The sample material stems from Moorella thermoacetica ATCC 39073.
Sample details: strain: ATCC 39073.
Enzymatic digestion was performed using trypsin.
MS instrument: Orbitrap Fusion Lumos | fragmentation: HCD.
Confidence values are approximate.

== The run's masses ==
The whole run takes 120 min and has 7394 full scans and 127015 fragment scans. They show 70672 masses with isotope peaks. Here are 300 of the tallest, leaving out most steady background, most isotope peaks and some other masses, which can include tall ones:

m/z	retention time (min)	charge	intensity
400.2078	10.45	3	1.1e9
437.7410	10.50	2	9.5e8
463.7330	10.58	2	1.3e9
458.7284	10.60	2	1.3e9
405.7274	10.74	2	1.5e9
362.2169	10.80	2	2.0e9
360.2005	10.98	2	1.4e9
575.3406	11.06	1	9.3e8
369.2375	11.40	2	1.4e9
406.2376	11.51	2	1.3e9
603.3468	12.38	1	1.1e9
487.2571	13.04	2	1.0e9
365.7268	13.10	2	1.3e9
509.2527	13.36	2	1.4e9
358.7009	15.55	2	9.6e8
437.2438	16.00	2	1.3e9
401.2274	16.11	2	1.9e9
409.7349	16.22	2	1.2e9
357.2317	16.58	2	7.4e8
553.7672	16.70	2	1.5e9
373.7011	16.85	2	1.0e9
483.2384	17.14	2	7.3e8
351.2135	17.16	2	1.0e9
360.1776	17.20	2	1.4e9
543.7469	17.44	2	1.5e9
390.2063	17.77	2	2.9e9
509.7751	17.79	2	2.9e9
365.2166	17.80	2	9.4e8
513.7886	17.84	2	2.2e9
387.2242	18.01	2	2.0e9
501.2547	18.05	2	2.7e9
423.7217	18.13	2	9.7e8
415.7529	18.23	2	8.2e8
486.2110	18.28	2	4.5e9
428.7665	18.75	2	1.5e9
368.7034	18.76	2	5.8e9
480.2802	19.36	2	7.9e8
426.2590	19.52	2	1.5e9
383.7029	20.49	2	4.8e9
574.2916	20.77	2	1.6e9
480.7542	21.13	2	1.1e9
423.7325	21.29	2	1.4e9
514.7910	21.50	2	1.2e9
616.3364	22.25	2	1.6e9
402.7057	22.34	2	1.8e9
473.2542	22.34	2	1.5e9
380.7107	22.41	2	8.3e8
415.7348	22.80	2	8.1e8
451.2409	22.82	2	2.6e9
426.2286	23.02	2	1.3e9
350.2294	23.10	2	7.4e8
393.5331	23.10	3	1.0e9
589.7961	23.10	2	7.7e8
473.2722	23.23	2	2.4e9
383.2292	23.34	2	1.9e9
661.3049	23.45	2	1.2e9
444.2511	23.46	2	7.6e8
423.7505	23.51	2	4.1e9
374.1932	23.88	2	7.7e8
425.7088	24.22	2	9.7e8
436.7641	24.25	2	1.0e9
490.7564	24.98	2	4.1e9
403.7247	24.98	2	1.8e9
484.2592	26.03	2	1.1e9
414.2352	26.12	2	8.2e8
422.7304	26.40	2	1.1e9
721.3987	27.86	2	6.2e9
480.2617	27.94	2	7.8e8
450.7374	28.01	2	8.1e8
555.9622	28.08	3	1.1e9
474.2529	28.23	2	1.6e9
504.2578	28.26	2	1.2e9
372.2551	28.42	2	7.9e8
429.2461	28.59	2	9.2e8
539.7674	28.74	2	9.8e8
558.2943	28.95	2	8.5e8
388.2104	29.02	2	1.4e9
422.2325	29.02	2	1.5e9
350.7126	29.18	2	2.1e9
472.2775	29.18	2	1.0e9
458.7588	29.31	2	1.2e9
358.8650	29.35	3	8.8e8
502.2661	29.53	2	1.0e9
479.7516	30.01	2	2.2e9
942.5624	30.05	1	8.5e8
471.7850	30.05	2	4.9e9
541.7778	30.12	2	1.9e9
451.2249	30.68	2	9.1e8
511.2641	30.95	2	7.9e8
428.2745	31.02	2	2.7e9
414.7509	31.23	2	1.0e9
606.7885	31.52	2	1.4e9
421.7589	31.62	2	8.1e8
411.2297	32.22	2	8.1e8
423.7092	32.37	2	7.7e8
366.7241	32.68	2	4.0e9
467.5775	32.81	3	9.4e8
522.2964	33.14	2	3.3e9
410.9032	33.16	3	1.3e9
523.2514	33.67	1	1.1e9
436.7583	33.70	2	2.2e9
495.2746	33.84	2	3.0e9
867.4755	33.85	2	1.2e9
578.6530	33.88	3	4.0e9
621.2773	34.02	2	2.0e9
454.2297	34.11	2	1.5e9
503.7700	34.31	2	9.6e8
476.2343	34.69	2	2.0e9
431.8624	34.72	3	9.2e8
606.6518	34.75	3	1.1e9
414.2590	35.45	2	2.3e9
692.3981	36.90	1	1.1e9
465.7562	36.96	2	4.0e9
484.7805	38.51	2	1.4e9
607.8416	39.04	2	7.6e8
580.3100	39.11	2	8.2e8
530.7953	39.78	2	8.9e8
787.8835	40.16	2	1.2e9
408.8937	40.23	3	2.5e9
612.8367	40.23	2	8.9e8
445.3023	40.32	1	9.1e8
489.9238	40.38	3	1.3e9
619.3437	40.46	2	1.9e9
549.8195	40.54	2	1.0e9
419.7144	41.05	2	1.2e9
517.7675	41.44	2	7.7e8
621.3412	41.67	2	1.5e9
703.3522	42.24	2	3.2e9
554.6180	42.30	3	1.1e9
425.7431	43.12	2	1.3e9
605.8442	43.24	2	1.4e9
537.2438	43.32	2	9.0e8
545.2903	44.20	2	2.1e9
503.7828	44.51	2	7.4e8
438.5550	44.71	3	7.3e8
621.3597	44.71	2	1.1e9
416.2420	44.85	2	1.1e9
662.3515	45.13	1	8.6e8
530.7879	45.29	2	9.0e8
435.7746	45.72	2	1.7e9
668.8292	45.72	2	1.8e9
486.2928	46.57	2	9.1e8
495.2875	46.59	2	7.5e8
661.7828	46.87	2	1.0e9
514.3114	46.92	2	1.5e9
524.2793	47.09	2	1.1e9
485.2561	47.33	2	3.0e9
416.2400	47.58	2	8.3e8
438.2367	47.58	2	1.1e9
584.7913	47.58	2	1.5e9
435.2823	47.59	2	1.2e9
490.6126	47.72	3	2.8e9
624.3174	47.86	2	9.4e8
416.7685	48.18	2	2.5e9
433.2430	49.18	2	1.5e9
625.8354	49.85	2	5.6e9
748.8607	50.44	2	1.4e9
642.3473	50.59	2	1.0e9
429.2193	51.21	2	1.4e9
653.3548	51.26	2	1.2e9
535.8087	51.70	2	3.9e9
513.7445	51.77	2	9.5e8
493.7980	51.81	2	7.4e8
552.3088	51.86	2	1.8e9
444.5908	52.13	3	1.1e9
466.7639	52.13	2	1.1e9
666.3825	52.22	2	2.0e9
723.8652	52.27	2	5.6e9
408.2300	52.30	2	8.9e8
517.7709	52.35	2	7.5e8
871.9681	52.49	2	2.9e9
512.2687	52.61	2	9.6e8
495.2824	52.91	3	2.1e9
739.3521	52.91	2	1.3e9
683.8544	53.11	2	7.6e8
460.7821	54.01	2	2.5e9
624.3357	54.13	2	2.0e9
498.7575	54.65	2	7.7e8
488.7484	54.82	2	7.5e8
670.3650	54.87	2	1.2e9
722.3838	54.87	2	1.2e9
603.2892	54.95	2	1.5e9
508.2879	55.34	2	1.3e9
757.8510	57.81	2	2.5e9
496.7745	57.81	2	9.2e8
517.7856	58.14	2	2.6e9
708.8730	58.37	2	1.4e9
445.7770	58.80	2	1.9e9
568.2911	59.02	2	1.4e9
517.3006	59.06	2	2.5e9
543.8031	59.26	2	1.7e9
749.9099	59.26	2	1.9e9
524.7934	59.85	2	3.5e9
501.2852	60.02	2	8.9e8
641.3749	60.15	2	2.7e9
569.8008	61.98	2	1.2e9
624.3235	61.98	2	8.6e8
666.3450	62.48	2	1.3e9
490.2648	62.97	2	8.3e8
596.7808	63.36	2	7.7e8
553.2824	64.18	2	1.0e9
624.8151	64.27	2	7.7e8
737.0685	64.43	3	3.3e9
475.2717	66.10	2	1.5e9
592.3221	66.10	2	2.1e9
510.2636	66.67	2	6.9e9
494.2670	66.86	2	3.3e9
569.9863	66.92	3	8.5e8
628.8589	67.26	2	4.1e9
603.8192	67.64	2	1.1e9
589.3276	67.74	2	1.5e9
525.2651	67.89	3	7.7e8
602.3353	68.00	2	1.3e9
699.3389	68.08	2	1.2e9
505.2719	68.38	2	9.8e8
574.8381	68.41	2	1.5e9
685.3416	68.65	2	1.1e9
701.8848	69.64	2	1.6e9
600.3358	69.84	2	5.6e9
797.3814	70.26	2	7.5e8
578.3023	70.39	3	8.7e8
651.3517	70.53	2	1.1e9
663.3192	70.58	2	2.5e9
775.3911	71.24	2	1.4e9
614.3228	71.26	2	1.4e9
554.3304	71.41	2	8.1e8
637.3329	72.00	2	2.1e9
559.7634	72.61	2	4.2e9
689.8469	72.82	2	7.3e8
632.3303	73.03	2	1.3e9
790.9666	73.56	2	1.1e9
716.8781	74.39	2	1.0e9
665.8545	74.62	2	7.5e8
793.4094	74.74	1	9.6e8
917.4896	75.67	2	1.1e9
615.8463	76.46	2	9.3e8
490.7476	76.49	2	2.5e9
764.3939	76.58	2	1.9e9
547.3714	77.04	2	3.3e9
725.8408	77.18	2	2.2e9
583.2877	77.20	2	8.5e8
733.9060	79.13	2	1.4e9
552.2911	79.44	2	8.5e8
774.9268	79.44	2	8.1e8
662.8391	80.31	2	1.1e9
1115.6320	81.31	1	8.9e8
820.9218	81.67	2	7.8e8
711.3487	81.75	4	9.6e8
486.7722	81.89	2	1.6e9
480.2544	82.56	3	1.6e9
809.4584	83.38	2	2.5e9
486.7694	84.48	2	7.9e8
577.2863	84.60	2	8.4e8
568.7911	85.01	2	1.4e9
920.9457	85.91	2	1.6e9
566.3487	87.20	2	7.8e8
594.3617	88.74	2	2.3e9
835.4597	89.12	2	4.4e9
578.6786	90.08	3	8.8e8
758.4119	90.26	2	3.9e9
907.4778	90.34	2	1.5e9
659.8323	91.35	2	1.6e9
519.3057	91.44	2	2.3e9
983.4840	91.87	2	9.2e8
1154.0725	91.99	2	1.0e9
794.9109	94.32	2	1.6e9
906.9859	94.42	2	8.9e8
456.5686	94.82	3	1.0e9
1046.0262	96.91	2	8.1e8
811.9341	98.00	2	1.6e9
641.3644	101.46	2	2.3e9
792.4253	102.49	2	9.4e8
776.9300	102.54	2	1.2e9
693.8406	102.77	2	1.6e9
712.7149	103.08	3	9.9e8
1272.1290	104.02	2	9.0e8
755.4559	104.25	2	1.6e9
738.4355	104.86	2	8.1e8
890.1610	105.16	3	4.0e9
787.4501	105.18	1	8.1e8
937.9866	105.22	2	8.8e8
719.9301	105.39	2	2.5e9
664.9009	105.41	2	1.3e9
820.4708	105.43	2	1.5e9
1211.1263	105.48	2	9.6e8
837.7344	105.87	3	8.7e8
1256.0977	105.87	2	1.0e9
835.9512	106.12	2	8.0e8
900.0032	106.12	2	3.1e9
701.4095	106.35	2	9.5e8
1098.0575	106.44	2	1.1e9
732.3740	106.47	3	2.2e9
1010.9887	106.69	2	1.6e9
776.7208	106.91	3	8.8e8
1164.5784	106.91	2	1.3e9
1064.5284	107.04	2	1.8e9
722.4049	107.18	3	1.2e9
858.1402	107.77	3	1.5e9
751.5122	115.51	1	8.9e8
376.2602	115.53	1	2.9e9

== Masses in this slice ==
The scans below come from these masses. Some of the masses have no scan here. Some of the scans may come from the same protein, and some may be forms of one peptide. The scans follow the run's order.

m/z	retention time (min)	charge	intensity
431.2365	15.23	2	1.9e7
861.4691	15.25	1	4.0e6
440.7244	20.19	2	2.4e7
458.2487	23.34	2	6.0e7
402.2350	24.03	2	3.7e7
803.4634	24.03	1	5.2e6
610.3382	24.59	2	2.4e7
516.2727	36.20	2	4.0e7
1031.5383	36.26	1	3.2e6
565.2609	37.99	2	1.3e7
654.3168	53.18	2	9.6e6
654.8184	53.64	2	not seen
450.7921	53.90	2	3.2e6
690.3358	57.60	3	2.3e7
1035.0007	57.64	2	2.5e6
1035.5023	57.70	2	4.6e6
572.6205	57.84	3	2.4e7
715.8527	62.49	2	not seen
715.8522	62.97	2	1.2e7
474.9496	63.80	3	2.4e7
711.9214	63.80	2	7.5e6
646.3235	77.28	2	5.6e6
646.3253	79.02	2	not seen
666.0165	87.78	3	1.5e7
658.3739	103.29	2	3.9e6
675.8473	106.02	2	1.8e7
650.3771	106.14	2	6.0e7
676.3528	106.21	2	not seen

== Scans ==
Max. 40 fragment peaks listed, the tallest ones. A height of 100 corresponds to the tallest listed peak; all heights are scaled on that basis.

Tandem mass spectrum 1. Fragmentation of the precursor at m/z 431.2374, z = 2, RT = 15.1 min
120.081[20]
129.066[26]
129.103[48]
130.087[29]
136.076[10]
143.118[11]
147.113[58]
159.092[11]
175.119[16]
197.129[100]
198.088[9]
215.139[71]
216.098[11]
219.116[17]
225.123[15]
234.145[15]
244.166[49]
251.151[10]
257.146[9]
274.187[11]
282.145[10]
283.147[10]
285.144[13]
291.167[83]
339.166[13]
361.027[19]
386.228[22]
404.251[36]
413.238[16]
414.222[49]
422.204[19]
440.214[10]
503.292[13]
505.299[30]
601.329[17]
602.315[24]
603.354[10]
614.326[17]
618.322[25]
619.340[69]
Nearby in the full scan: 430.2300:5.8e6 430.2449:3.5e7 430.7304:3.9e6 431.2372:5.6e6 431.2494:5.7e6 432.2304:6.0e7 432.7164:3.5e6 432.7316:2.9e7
Ion assignments: y3 at 291.167; a2 at 215.139; y6 at 619.340; y1 at 147.113; y1-H2O at 129.103; y4 at 404.251; y5 at 505.299; y1-NH3 at 130.087; y6-NH3 at 602.315; y6-H2O at 601.329; y2 at 234.145; b2-H2O at 225.123; b3-H2O at 339.166; int NT at 216.098; b4-H2O at 440.214; int NT-H2O at 198.088
Sequence: EINTIGSK
Confidence: 99%
Protein: YicC family protein (Moth_0890, Q2RK32)

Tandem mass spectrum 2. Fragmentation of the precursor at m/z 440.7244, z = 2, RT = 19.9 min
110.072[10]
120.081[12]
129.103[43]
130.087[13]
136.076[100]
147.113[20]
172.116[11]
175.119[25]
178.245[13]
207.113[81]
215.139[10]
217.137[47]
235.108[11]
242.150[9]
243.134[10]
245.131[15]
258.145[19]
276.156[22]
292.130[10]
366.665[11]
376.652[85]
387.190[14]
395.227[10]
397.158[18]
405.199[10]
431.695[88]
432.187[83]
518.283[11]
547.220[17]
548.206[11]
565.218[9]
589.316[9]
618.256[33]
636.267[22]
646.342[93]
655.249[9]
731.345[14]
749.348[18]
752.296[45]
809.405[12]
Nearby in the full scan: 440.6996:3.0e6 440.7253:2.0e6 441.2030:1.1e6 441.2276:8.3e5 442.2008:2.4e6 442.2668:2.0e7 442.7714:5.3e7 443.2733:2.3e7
Ion assignments: imm(Y) at 136.076; y6 at 646.342; a2 at 207.113; y1-H2O at 129.103; y2 at 276.156; y1 at 147.113; y2-H2O at 258.145; y3-H2O at 387.190; y1-NH3 at 130.087; y7 at 809.405; y4 at 518.283; b2 at 235.108; y3 at 405.199; b3 at 292.130; y5 at 589.316; int GAL at 242.150
Sequence: AYGALEEK
Confidence: 99%
Protein: YicC family protein (Moth_0890, Q2RK32)

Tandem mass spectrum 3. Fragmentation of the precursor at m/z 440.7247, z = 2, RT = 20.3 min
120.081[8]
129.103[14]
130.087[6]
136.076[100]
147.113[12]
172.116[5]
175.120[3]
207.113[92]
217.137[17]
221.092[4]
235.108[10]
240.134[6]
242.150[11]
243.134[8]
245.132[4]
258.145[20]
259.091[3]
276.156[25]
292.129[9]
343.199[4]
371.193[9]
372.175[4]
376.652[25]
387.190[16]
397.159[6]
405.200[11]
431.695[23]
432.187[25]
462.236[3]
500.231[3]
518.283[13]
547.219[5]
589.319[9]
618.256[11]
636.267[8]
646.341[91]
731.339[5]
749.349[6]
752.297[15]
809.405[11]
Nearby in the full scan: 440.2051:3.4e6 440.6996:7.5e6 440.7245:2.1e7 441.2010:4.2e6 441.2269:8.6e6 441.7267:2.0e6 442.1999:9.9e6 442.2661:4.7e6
Same precursor as scan 2 and at about the same time. Recurring here: that scan's b3, y1, y2, y3, y4, y5, y6 and y7.
Ion assignments: imm(Y) at 136.076; a2 at 207.113; y6 at 646.341; y2 at 276.156; y2-H2O at 258.145; y3-H2O at 387.190; y1-H2O at 129.103; y4 at 518.283; y1 at 147.113; y3 at 405.200; y7 at 809.405; int GAL at 242.150; b2 at 235.108; b3 at 292.129; y5 at 589.319; int GALE at 371.193; int LE at 243.134; y1-NH3 at 130.087; int YG at 221.092; int LEE at 372.175; int EE at 259.091
Sequence: AYGALEEK
Confidence: 99%
Protein: YicC family protein (Moth_0890, Q2RK32)

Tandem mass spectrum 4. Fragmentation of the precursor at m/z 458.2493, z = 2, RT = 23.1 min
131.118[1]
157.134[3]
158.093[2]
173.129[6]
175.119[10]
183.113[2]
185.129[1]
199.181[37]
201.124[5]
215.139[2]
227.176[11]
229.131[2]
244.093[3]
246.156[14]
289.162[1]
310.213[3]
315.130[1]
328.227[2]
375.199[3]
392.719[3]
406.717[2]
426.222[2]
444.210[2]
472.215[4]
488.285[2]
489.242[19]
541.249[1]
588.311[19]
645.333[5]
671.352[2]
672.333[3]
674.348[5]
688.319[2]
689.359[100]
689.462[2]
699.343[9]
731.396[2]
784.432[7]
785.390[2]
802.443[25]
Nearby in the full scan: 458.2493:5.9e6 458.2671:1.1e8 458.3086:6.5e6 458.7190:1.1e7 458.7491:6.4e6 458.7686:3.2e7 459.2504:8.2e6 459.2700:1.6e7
Ion assignments: y2 at 246.156; y1 at 175.119; y6 at 674.348; y3 at 375.199; y4 at 488.285; y2-NH3 at 229.131; y1-NH3 at 158.093
Sequence: LQADLEAR
Confidence: 85%
Protein: YicC family protein (Moth_0890, Q2RK32)
Probable co-eluting peptide: ILTVNEAR, 2+, precursor 458.27. Ions: b2 at 227.176; y4 at 489.242; y5 at 588.311; y6 at 689.359; y7 at 802.443

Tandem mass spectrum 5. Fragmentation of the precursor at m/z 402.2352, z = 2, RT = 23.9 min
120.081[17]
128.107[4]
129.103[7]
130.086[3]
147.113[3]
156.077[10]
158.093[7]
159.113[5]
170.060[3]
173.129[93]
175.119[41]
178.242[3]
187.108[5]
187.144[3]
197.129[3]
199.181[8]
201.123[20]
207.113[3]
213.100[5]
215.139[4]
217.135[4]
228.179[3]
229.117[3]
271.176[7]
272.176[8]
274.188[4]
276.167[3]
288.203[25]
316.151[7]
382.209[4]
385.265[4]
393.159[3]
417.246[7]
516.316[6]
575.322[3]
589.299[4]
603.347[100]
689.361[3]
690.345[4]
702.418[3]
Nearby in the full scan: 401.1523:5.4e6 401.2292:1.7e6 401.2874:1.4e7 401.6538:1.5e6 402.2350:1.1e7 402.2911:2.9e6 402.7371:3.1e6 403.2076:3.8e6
Ion assignments: y5 at 603.347; a2 at 173.129; y1 at 175.119; y2 at 288.203; b2 at 201.123; y1-NH3 at 158.093; y2-NH3 at 271.176; int SVE at 316.151; y3 at 417.246; y4 at 516.316; int VS at 187.108; int VS-CO at 159.113; y6 at 702.418; int VE at 229.117
Sequence: TVSVEIR
Confidence: 95%
Protein: YicC family protein (Moth_0890, Q2RK32)

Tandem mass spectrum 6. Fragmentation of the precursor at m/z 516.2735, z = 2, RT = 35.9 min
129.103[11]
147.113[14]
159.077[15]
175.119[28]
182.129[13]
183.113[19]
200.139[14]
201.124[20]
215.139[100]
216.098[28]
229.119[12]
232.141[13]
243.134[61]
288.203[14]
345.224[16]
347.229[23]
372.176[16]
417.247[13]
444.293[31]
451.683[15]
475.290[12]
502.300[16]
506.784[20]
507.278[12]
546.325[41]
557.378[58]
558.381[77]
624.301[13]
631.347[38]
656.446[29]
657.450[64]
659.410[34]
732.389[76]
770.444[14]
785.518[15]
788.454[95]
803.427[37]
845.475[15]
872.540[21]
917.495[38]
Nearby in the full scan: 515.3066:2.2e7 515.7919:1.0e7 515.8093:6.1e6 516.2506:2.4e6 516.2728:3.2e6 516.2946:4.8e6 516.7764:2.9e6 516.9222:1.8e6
Ion assignments: y6 at 732.389; y5 at 631.347; y1 at 175.119; y4 at 502.300; a2 at 159.077; y7 at 845.475
Sequence: ADITEEVVR
Confidence: 99%
Protein: YicC family protein (Moth_0890, Q2RK32)
Probable co-eluting peptide: LEELAQSIK, 2+, precursor 515.79. Ions: y1 at 147.113; b2 at 243.134; y3 at 347.229; b3 at 372.176; y4 at 475.290; y5 at 546.325; y6 at 659.410; y7 at 788.454; y8 at 917.495

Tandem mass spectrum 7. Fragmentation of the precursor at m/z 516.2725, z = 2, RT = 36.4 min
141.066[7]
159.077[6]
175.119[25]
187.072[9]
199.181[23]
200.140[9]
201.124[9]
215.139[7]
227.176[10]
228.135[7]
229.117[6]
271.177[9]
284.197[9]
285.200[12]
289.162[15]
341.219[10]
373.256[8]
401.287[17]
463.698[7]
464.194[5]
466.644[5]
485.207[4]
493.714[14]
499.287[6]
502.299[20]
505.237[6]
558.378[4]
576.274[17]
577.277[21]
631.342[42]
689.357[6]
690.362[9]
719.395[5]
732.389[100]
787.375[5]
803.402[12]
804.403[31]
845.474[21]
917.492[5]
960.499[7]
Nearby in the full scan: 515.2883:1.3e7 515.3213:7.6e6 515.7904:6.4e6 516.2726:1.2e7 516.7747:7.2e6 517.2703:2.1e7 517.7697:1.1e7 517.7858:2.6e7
Same precursor as scan 6 and at about the same time. Shared peaks include that scan's y1, y4, y5, y6 and y7.
Ion assignments: y6 at 732.389; y5 at 631.342; y1 at 175.119; y7 at 845.474; y4 at 502.299; int DI-CO at 201.124; b2 at 187.072; y3 at 373.256; y8 at 960.499; int IT at 215.139; a2 at 159.077; int DI at 229.117
Sequence: ADITEEVVR
Confidence: 99%
Protein: YicC family protein (Moth_0890, Q2RK32)

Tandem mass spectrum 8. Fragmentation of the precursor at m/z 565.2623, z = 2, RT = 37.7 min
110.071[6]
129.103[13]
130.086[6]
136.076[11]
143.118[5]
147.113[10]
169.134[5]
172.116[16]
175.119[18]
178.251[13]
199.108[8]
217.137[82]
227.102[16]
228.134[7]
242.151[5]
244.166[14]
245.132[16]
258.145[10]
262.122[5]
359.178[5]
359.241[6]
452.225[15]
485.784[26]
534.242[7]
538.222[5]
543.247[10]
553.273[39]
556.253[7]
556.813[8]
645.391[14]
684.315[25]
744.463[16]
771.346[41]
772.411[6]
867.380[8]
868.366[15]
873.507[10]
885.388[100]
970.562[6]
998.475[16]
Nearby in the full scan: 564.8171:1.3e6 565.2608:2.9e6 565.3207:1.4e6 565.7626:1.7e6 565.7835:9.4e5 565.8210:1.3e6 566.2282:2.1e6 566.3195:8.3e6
Ion assignments: y8 at 885.388; a2 at 217.137; y7 at 771.346; y5 at 553.273; y6 at 684.315; y1 at 175.119; y9 at 998.475; b2 at 245.132; y4 at 452.225; y8-NH3 at 868.366; imm(Y) at 136.076; y8-H2O at 867.380; int LN at 228.134; parent-H2O^2+ at 556.253; b3 at 359.178
Sequence: MLNSMTGYGR
Confidence: 99%
Protein: YicC family protein (Moth_0890, Q2RK32)

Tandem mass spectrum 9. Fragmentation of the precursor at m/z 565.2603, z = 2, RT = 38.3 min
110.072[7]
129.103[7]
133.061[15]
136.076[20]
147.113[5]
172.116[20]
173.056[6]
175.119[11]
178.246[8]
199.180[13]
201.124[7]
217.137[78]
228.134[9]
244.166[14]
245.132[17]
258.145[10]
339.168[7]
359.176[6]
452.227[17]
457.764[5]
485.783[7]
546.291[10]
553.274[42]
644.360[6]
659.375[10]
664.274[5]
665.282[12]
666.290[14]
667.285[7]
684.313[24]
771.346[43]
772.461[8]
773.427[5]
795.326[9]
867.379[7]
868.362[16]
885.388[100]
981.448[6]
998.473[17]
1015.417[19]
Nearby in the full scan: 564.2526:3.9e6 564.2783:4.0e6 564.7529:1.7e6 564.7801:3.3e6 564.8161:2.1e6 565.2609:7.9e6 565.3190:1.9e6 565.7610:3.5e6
Same precursor as scan 8. Recurring here: that scan's b3, y1, y4, y5, y6, y7, y8 and y9.
Ion assignments: y8 at 885.388; a2 at 217.137; y7 at 771.346; y5 at 553.274; y6 at 684.313; imm(Y) at 136.076; y4 at 452.227; b2 at 245.132; y9 at 998.473; y8-NH3 at 868.362; y1 at 175.119; int LN at 228.134; y8-H2O at 867.379; y6-NH3 at 667.285; y9-NH3 at 981.448; b3 at 359.176
Sequence: MLNSMTGYGR
Confidence: 99%
Protein: YicC family protein (Moth_0890, Q2RK32)

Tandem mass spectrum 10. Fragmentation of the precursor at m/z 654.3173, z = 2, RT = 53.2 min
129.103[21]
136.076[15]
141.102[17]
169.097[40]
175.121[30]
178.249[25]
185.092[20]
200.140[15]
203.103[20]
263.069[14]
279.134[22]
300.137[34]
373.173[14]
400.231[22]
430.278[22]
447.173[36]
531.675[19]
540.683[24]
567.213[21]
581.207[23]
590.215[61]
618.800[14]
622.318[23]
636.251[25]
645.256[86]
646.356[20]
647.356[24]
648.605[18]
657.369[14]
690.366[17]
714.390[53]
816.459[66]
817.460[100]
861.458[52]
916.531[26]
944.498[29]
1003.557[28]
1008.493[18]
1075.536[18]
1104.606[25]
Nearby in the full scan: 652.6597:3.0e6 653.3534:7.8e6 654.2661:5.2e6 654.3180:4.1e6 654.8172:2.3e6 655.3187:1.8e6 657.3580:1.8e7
Ion assignments: y1 at 175.121; parent-CH4SO^2+ at 622.318; y6 at 690.366
Sequence: LEM[Oxidation]EVALMAER
Confidence: 55%
Protein: YicC family protein (Moth_0890, Q2RK32), if the peptide is right

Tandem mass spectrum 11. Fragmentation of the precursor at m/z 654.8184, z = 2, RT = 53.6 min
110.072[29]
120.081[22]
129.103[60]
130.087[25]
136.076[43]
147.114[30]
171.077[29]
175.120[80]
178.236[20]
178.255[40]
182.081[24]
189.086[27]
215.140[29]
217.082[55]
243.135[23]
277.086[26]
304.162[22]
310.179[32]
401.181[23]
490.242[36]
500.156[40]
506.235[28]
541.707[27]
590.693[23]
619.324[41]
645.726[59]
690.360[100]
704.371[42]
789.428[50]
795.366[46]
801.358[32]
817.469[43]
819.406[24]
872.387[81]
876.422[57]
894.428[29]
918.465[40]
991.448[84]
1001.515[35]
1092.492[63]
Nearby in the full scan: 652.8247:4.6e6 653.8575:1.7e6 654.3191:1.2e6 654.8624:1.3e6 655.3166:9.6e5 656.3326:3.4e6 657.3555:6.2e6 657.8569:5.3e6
Ion assignments: y6 at 690.360; y1 at 175.120; y7 at 789.428; y5 at 619.324; y8 at 918.465; y9-CH4SO at 1001.515; a2 at 215.140; y4 at 506.235; b2 at 243.135; y2 at 304.162
Sequence: LEM[Oxidation]EVALMAER picked at isotope +1
Confidence: 90%
Protein: YicC family protein (Moth_0890, Q2RK32)

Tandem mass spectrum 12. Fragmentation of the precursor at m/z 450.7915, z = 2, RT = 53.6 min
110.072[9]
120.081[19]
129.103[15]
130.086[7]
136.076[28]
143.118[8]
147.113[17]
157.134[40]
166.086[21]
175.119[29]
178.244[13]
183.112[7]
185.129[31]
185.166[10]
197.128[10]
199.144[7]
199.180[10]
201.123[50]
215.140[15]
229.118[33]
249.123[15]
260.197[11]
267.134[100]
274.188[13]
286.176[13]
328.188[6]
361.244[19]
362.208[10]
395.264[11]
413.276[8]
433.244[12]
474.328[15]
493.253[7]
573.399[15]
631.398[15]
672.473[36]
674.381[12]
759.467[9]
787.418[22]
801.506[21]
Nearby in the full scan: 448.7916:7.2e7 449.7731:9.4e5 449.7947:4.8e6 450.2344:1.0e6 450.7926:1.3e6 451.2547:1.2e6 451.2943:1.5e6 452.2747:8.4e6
Ion assignments: a2 at 201.123; y6 at 672.473; b2 at 229.118; y7 at 801.506; y3 at 361.244; y1 at 147.113; y1-H2O at 129.103; y5 at 573.399; y4 at 474.328; y2 at 260.197; int VVLT at 413.276; y1-NH3 at 130.086; b3 at 328.188
Sequence: VEVVLTIK
Confidence: 99%
Protein: YicC family protein (Moth_0890, Q2RK32)

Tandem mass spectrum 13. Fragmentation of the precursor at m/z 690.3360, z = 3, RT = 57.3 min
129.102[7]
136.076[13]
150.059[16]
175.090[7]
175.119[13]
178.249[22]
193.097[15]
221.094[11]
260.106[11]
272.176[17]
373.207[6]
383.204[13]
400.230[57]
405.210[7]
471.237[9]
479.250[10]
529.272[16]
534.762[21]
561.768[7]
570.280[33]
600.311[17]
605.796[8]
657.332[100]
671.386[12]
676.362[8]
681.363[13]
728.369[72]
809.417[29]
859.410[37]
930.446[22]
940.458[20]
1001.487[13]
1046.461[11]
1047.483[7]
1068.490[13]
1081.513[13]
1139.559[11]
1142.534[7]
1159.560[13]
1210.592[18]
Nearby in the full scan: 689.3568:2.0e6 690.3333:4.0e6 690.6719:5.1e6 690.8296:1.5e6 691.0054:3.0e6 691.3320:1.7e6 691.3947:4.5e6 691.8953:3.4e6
Ion assignments: y7 at 657.332; y8 at 728.369; y4 at 400.230; y9 at 859.410; b10^2+ at 570.280; b7 at 809.417; y10 at 930.446; b9^2+ at 534.762; b8 at 940.458; b11 at 1210.592; y6 at 600.311; y5 at 529.272; y1 at 175.119; y11 at 1001.487; y4-NH3 at 383.204; b6 at 681.363; b10 at 1139.559; int QM at 260.106; b11^2+ at 605.796; b7^2+ at 405.210; b10-NH3^2+ at 561.768
Sequence: LTSHLEQMQAAMAGAEPAGR
Confidence: 99%
Protein: YicC family protein (Moth_0890, Q2RK32)

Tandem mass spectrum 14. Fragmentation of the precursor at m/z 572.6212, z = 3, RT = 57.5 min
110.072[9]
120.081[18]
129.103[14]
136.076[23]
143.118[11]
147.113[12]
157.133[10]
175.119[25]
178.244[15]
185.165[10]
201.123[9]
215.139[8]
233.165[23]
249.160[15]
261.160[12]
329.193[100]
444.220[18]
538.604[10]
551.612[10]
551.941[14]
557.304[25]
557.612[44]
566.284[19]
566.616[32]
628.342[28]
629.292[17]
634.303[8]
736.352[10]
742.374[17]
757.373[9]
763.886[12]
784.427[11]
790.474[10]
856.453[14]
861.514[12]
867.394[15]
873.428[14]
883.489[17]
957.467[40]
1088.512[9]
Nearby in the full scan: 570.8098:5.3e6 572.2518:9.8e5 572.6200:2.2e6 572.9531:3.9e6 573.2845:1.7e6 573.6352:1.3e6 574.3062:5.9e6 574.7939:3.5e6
Ion assignments: y3 at 329.193; b9 at 957.467; parent-H2O^3+ at 566.616; y6 at 628.342; y1 at 175.119; y5 at 557.304; y4 at 444.220; b6 at 742.374; b5 at 629.292; y9 at 873.428; b10 at 1088.512; int LT at 215.139
Sequence: ERVDELTGGMALDPGR
Confidence: 90%
Protein: YicC family protein (Moth_0890, Q2RK32)

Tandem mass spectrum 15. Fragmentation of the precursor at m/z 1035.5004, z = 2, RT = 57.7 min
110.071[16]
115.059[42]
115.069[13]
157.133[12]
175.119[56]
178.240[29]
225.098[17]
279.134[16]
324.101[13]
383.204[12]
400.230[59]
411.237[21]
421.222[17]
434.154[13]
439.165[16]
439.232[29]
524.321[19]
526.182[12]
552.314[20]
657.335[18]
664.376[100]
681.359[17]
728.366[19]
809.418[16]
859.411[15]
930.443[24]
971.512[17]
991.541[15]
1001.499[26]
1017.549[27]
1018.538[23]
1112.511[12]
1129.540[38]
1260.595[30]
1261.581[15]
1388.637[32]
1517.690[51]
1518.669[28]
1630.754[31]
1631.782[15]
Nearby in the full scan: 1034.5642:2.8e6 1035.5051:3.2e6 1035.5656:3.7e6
Ion assignments: y4 at 400.230; y1 at 175.119; y15 at 1517.690; y12 at 1129.540; y14 at 1388.637; y16 at 1630.754; y13 at 1260.595; b4 at 439.232; y11 at 1001.499; y10 at 930.443; a4 at 411.237; b5 at 552.314; a5 at 524.321; y8 at 728.366; y7 at 657.335; b6 at 681.359; b4-H2O at 421.222; int SH at 225.098; imm(H) at 110.071; b7 at 809.418; y9 at 859.411; y4-NH3 at 383.204; y12-NH3 at 1112.511
Sequence: LTSHLEQMQAAMAGAEPAGR picked at isotope +1
Confidence: 99%
Protein: YicC family protein (Moth_0890, Q2RK32)

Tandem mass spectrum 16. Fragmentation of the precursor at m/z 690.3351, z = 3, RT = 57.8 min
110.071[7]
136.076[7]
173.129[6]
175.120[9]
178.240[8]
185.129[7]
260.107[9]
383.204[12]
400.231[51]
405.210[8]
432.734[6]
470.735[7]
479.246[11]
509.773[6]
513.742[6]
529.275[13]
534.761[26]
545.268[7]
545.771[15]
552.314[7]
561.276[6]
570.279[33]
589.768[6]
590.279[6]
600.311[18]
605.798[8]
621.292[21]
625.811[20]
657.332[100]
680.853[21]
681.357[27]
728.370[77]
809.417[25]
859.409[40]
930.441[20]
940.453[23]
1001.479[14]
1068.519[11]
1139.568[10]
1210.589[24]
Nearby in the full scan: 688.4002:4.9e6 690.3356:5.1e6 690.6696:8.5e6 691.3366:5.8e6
Same precursor as scan 13 and at about the same time. Recurring here: that scan's y4, y5, y6, y7, y8, y9, y10 and y11.
Ion assignments: y7 at 657.332; y8 at 728.370; y4 at 400.231; y9 at 859.409; b10^2+ at 570.279; b6 at 681.357; b9^2+ at 534.761; b7 at 809.417; b11 at 1210.589; b8 at 940.453; y10 at 930.441; y6 at 600.311; y11 at 1001.479; y5 at 529.275; y4-NH3 at 383.204; b9 at 1068.519; y1 at 175.120; int QM at 260.107; b7^2+ at 405.210; b11^2+ at 605.798; imm(H) at 110.071; b8^2+ at 470.735; b5 at 552.314; b10-H2O^2+ at 561.276
Sequence: LTSHLEQMQAAMAGAEPAGR
Confidence: 99%
Protein: YicC family protein (Moth_0890, Q2RK32)

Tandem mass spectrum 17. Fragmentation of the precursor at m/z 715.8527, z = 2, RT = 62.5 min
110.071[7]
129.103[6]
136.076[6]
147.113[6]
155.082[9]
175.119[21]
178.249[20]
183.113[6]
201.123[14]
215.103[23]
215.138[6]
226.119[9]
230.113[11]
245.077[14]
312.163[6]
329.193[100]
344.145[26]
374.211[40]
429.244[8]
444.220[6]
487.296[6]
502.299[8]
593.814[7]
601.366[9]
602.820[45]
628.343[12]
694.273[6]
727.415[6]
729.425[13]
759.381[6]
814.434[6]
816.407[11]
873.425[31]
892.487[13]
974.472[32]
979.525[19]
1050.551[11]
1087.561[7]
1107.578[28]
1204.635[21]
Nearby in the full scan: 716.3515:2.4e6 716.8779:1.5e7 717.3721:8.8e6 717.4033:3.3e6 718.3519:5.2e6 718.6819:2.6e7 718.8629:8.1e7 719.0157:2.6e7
Relative to scan 14, this peptide measures about 285.15 Da lighter. Shared peaks include scan 14's y1, y3, y4, y6 and y9. Moved by the same mass: that scan's b5 to 344.145 (b3 here).
Ion assignments: y3 at 329.193; y10 at 974.472; y9 at 873.425; b3 at 344.145; b2 at 215.103; y1 at 175.119; int DE at 245.077; y6 at 628.343; y8 at 816.407; int PG at 155.082; y11 at 1087.561; int LT at 215.138; y4 at 444.220; y3-NH3 at 312.163; y7 at 759.381
Sequence: VDELTGGMALDPGR
Confidence: 99%
Protein: YicC family protein (Moth_0890, Q2RK32)

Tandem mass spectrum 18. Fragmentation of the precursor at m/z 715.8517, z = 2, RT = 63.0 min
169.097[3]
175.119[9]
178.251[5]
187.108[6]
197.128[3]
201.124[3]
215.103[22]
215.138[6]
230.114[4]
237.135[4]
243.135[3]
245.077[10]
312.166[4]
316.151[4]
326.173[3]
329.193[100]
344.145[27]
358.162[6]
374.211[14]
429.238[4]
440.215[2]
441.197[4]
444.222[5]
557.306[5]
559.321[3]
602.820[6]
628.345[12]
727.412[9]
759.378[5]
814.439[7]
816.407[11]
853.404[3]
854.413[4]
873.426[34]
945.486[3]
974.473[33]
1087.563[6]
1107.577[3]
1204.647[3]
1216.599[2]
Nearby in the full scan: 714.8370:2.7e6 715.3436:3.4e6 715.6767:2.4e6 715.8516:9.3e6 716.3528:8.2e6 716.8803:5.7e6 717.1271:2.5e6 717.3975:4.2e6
Same precursor as scan 17. Recurring here: scan 17's y3, y4, y6, y7, y8, y9, y10 and y11.
Ion assignments: y3 at 329.193; y9 at 873.426; y10 at 974.473; b3 at 344.145; b2 at 215.103; y6 at 628.345; y8 at 816.407; int DE at 245.077; y1 at 175.119; int DEL at 358.162; a2 at 187.108; int LT at 215.138; y11 at 1087.563; y4 at 444.222; y7 at 759.378; y5 at 557.306; y3-NH3 at 312.166; a3 at 316.151; int EL at 243.135; int LT-H2O at 197.128; int LDP at 326.173; y12 at 1216.599
Sequence: VDELTGGMALDPGR
Confidence: 99%
Protein: YicC family protein (Moth_0890, Q2RK32)
Probable co-eluting peptide: VHSISAEEMNTMSPAAALER, 3+, precursor 715.34. Ions: b2 at 237.135; y5 at 559.321; y7 at 727.412; y8 at 814.439; b8 at 853.404; y9 at 945.486

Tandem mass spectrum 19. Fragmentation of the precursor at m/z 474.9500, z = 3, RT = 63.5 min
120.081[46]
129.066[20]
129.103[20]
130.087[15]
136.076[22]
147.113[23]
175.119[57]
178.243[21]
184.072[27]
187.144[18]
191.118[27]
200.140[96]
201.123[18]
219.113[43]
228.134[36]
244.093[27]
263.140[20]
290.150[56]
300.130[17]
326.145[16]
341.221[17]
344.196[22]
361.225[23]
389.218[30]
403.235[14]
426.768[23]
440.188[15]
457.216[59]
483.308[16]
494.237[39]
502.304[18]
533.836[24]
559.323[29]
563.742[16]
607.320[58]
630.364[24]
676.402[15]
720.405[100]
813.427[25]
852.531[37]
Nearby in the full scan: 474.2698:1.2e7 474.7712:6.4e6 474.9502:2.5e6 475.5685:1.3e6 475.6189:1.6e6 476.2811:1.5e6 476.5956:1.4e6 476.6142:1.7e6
Ion assignments: y8 at 852.531; b3 at 244.093; y10^2+ at 533.836; y1 at 147.113; y8^2+ at 426.768; y1-H2O at 129.103; b2 at 129.066; y9^2+ at 483.308; y1-NH3 at 130.087; y13^2+ at 676.402
Sequence: AGDLTISHLVVAVK
Confidence: 99%
Protein: YicC family protein (Moth_0890, Q2RK32)

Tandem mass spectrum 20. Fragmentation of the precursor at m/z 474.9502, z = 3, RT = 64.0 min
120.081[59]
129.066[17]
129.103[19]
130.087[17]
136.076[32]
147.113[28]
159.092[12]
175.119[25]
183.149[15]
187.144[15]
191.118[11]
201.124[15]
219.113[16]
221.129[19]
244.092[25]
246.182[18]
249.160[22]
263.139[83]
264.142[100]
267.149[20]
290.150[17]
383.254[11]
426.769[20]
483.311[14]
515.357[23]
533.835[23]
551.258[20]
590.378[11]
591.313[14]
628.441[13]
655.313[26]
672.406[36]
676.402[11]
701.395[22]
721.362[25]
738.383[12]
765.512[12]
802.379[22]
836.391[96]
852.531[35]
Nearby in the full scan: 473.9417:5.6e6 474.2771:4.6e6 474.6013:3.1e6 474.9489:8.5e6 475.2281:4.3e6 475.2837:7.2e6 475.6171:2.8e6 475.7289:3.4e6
The same precursor as scan 19. Shared peaks include scan 19's b2, b3, y1, y8, y8^2+, y9^2+, y10^2+ and y13^2+.
Ion assignments: y8 at 852.531; y1 at 147.113; b3 at 244.092; y5 at 515.357; y10^2+ at 533.835; y8^2+ at 426.769; y1-H2O at 129.103; y2 at 246.182; b2 at 129.066; y1-NH3 at 130.087; y9^2+ at 483.311; y6 at 628.441; y11^2+ at 590.378; y13^2+ at 676.402; y7^2+ at 383.254
Sequence: AGDLTISHLVVAVK
Confidence: 99%
Protein: YicC family protein (Moth_0890, Q2RK32)

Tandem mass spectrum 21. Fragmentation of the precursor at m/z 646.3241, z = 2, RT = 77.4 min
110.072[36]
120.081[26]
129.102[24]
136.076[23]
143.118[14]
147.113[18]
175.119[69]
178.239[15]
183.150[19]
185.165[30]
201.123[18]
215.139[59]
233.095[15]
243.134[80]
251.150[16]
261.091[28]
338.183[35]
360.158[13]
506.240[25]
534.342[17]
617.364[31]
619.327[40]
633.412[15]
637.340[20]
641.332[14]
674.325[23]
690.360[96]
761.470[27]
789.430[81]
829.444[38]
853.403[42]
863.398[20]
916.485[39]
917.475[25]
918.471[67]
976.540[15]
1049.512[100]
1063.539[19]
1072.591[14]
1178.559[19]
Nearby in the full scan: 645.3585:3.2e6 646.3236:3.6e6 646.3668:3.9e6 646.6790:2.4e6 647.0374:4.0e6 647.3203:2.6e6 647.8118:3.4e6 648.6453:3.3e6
Ion assignments: y9 at 1049.512; y6 at 690.360; y7 at 789.430; b2 at 243.134; y1 at 175.119; y8 at 918.471; a2 at 215.139; y5 at 619.327; int EM at 261.091; y4 at 506.240; y10 at 1178.559; int EM-CO at 233.095; int MEV at 360.158
Sequence: LEMEVALMAER
Confidence: 99%
Protein: YicC family protein (Moth_0890, Q2RK32)
Probable co-eluting peptide: IHGILVQLPLPDHIDEK, 3+, precursor 646.36. Ions: y1 at 147.113; b2 at 251.150; b5 at 534.342; b6 at 633.412; b7 at 761.470; y7 at 853.403; y9 at 1063.539

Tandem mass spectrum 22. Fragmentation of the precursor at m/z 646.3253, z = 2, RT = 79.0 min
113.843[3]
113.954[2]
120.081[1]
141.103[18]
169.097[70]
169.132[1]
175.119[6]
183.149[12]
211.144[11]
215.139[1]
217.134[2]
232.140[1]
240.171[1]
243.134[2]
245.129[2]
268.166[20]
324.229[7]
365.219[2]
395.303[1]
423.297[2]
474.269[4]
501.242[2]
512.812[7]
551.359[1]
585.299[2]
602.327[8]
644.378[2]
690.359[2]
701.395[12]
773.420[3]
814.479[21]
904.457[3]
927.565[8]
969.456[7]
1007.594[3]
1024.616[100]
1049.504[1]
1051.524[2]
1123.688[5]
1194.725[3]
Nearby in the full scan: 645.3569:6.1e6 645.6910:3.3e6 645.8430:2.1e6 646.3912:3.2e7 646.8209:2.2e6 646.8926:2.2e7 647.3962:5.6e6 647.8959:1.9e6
Same precursor as scan 21, but 2 min later. The peaks in common include that scan's b2, y1, y6 and y9.
Ion assignments: y1 at 175.119; y6 at 690.359; b2 at 243.134; a2 at 215.139; y9 at 1049.504
Sequence: LEMEVALMAER
Confidence: 90%
Protein: YicC family protein (Moth_0890, Q2RK32)

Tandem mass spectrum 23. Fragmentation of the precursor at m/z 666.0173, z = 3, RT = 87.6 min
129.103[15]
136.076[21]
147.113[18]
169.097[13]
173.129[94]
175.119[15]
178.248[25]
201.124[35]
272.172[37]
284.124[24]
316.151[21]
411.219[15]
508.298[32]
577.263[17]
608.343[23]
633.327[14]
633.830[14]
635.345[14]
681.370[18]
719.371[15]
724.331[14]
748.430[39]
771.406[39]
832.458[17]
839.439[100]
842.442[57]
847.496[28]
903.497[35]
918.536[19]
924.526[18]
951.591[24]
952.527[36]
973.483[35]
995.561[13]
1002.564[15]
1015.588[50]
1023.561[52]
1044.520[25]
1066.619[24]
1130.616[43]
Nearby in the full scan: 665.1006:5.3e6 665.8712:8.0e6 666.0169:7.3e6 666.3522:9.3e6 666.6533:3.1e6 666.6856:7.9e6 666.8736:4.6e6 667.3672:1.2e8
Ion assignments: b8 at 839.439; y7 at 842.442; b10 at 1023.561; y6 at 771.406; b9 at 952.527; y8 at 973.483; y9 at 1044.520; y5 at 608.343; imm(Y) at 136.076; a9 at 924.526; y1 at 147.113; b6 at 681.370; b8-H2O^2+ at 411.219; y1-H2O at 129.103; a10 at 995.561
Sequence: RPVNVDTGLAMAYYNALK
Confidence: 90%
Protein: YicC family protein (Moth_0890, Q2RK32)
Probable co-eluting peptide: TVDPAVLEM[Oxidation]LVK, 2+, precursor 665.87. Ions: b2 at 201.124; b3 at 316.151; y5 at 635.345; y6 at 748.430; y7 at 847.496; y8 at 918.536; y9 at 1015.588; y10 at 1130.616

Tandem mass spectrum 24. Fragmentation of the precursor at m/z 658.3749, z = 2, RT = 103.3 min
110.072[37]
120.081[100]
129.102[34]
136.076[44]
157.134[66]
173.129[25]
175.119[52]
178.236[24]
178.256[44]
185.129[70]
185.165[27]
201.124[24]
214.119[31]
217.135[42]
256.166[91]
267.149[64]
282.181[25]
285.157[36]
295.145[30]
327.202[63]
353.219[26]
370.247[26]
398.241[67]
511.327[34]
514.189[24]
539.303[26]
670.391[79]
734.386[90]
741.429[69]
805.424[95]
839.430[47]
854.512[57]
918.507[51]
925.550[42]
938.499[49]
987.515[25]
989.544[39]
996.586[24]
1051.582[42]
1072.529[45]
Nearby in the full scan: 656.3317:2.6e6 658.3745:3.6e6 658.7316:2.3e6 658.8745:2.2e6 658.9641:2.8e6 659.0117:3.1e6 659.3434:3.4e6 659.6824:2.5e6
Ion assignments: y7 at 805.424; b3 at 256.166; y6 at 734.386; y6-CH4SO at 670.391; b2 at 185.129; y7-CH4SO at 741.429; b5 at 398.241; a2 at 157.134; b4 at 327.202; y8-CH4SO at 854.512; y1 at 175.119; y8 at 918.507; y9-CH4SO at 925.550; y9 at 989.544; b6 at 511.327; int AAA at 214.119; a5 at 370.247; y10-CH4SO at 996.586
Sequence: ALAAALAGLLEM[Oxidation]R
Confidence: 99%
Protein: YicC family protein (Moth_0890, Q2RK32)
Probable co-eluting peptide: FFINSDSLLVNWHLNR, 3+, precursor 659.01. Ions: b2 at 295.145; y4 at 539.303; y6 at 839.430; y7 at 938.499; y8 at 1051.582

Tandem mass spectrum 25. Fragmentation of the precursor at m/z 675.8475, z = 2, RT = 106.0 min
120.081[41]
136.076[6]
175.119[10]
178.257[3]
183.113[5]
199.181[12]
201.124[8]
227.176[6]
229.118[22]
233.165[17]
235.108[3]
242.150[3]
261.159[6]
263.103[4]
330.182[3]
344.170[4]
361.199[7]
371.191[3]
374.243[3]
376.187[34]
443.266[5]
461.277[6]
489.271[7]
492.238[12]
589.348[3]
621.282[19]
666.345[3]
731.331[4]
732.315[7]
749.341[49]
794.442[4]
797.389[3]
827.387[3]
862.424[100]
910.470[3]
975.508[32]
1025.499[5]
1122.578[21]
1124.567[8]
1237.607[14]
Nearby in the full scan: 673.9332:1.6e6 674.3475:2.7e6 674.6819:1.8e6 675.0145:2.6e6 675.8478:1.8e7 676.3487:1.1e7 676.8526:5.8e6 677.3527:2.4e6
Ion assignments: y6 at 862.424; y5 at 749.341; imm(F) at 120.081; b3 at 376.187; y7 at 975.508; b2 at 229.118; y8 at 1122.578; y4 at 621.282; int FI-CO at 233.165; y9 at 1237.607; y3 at 492.238; int IL-CO at 199.181; y1 at 175.119; a2 at 201.124; y2 at 361.199; b4 at 489.271; y5-NH3 at 732.315; int FI at 261.159; int IL at 227.176; a4 at 461.277; y5-H2O at 731.331; int DF at 263.103; y2-NH3 at 344.170; int DF-CO at 235.108; int LQ at 242.150; int LQE at 371.191; int FIL at 374.243
Sequence: LDFILQEMWR
Confidence: 99%
Protein: YicC family protein (Moth_0890, Q2RK32)

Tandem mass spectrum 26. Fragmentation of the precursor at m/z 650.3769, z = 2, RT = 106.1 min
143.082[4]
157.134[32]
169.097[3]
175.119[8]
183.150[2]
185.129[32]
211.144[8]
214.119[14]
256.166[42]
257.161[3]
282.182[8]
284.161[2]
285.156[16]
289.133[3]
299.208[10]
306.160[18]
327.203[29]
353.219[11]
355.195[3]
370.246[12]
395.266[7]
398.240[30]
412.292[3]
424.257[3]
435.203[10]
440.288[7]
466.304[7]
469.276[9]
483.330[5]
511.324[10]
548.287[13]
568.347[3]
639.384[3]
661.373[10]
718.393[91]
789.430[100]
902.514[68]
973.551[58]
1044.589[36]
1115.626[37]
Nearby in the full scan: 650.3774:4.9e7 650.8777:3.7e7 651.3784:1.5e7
Against scan 24, this peptide measures about 16.00 Da lighter. Shared peaks include that scan's b2, b3, b4, b5, b6 and y1. Moved by the same mass: scan 24's y6 to 718.393, y7 to 789.430, y8 to 902.514, y9 to 973.551.
Ion assignments: y7 at 789.430; y6 at 718.393; y8 at 902.514; y9 at 973.551; b3 at 256.166; y11 at 1115.626; y10 at 1044.589; b2 at 185.129; a2 at 157.134; b5 at 398.240; b4 at 327.203; y2 at 306.160; int AAA at 214.119; y4 at 548.287; a5 at 370.246; b6 at 511.324; a4 at 299.208; y5 at 661.373; y3 at 435.203; y1 at 175.119; a6 at 483.330; int AA at 143.082; y2-NH3 at 289.133; b8 at 639.384
Sequence: ALAAALAGLLEMR
Confidence: 99%
Protein: YicC family protein (Moth_0890, Q2RK32)

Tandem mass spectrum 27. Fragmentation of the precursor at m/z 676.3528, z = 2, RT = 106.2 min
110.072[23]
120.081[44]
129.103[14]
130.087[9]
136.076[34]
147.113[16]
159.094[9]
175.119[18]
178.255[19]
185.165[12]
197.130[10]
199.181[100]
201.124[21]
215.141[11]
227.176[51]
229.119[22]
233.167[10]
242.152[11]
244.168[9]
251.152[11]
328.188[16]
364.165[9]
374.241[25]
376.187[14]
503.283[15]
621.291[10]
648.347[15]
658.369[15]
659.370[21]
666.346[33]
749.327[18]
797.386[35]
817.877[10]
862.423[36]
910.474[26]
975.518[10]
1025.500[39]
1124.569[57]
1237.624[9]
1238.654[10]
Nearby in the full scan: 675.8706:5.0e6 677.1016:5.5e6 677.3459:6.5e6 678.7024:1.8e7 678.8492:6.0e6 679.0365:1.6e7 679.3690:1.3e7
Ion assignments: imm(F) at 120.081; y6 at 862.423; b2 at 229.119; a2 at 201.124; y1 at 175.119; y5 at 749.327; b3 at 376.187; y7 at 975.518; y4 at 621.291; y9 at 1237.624; imm(W) at 159.094
Sequence: LDFILQEMWR picked at isotope +1
Confidence: 99%
Protein: YicC family protein (Moth_0890, Q2RK32)

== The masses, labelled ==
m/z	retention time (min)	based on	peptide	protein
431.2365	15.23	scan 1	EINTIGSK	YicC family protein (Q2RK32)
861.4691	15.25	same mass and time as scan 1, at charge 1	EINTIGSK	YicC family protein (Q2RK32)
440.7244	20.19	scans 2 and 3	AYGALEEK	YicC family protein (Q2RK32)
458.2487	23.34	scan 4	LQADLEAR	YicC family protein (Q2RK32)
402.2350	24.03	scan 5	TVSVEIR	YicC family protein (Q2RK32)
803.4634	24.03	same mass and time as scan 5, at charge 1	TVSVEIR	YicC family protein (Q2RK32)
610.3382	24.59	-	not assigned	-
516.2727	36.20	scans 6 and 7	ADITEEVVR	YicC family protein (Q2RK32)
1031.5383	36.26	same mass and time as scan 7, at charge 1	ADITEEVVR	YicC family protein (Q2RK32)
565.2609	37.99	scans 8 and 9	MLNSMTGYGR	YicC family protein (Q2RK32)
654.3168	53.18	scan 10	LEM[Oxidation]EVALMAER (uncertain)	YicC family protein (Q2RK32), if the peptide is right
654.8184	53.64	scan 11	LEM[Oxidation]EVALMAER picked at isotope +1	YicC family protein (Q2RK32)
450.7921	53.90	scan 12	VEVVLTIK	YicC family protein (Q2RK32)
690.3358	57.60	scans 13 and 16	LTSHLEQMQAAMAGAEPAGR	YicC family protein (Q2RK32)
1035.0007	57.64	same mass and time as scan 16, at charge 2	LTSHLEQMQAAMAGAEPAGR	YicC family protein (Q2RK32)
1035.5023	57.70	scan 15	LTSHLEQMQAAMAGAEPAGR picked at isotope +1	YicC family protein (Q2RK32)
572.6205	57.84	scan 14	ERVDELTGGMALDPGR	YicC family protein (Q2RK32)
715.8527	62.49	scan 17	VDELTGGMALDPGR	YicC family protein (Q2RK32)
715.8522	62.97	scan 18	VDELTGGMALDPGR	YicC family protein (Q2RK32)
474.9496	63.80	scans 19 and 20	AGDLTISHLVVAVK	YicC family protein (Q2RK32)
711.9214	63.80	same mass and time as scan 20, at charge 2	AGDLTISHLVVAVK	YicC family protein (Q2RK32)
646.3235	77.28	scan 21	LEMEVALMAER	YicC family protein (Q2RK32)
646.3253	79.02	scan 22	LEMEVALMAER	YicC family protein (Q2RK32)
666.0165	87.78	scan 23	RPVNVDTGLAMAYYNALK	YicC family protein (Q2RK32)
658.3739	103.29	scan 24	ALAAALAGLLEM[Oxidation]R	YicC family protein (Q2RK32)
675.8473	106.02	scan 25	LDFILQEMWR	YicC family protein (Q2RK32)
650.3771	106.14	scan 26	ALAAALAGLLEMR	YicC family protein (Q2RK32)
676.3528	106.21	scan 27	LDFILQEMWR picked at isotope +1	YicC family protein (Q2RK32)

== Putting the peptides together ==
- Scans 1, 2, 3, 4, 5, 6, 7, 8, 9, 11, 12, 13, 14, 15, 16, 17, 18, 19, 20, 21, 22, 23, 24, 25, 26 and 27: 15 peptides of YicC family protein (Moth_0890, Q2RK32). These scans cover residues 1-10, 19-25, 41-48, 62-69, 76-93, 136-148, 155-162, 190-245 and 247-278 of its 292 residues. Scan 10 may belong here too.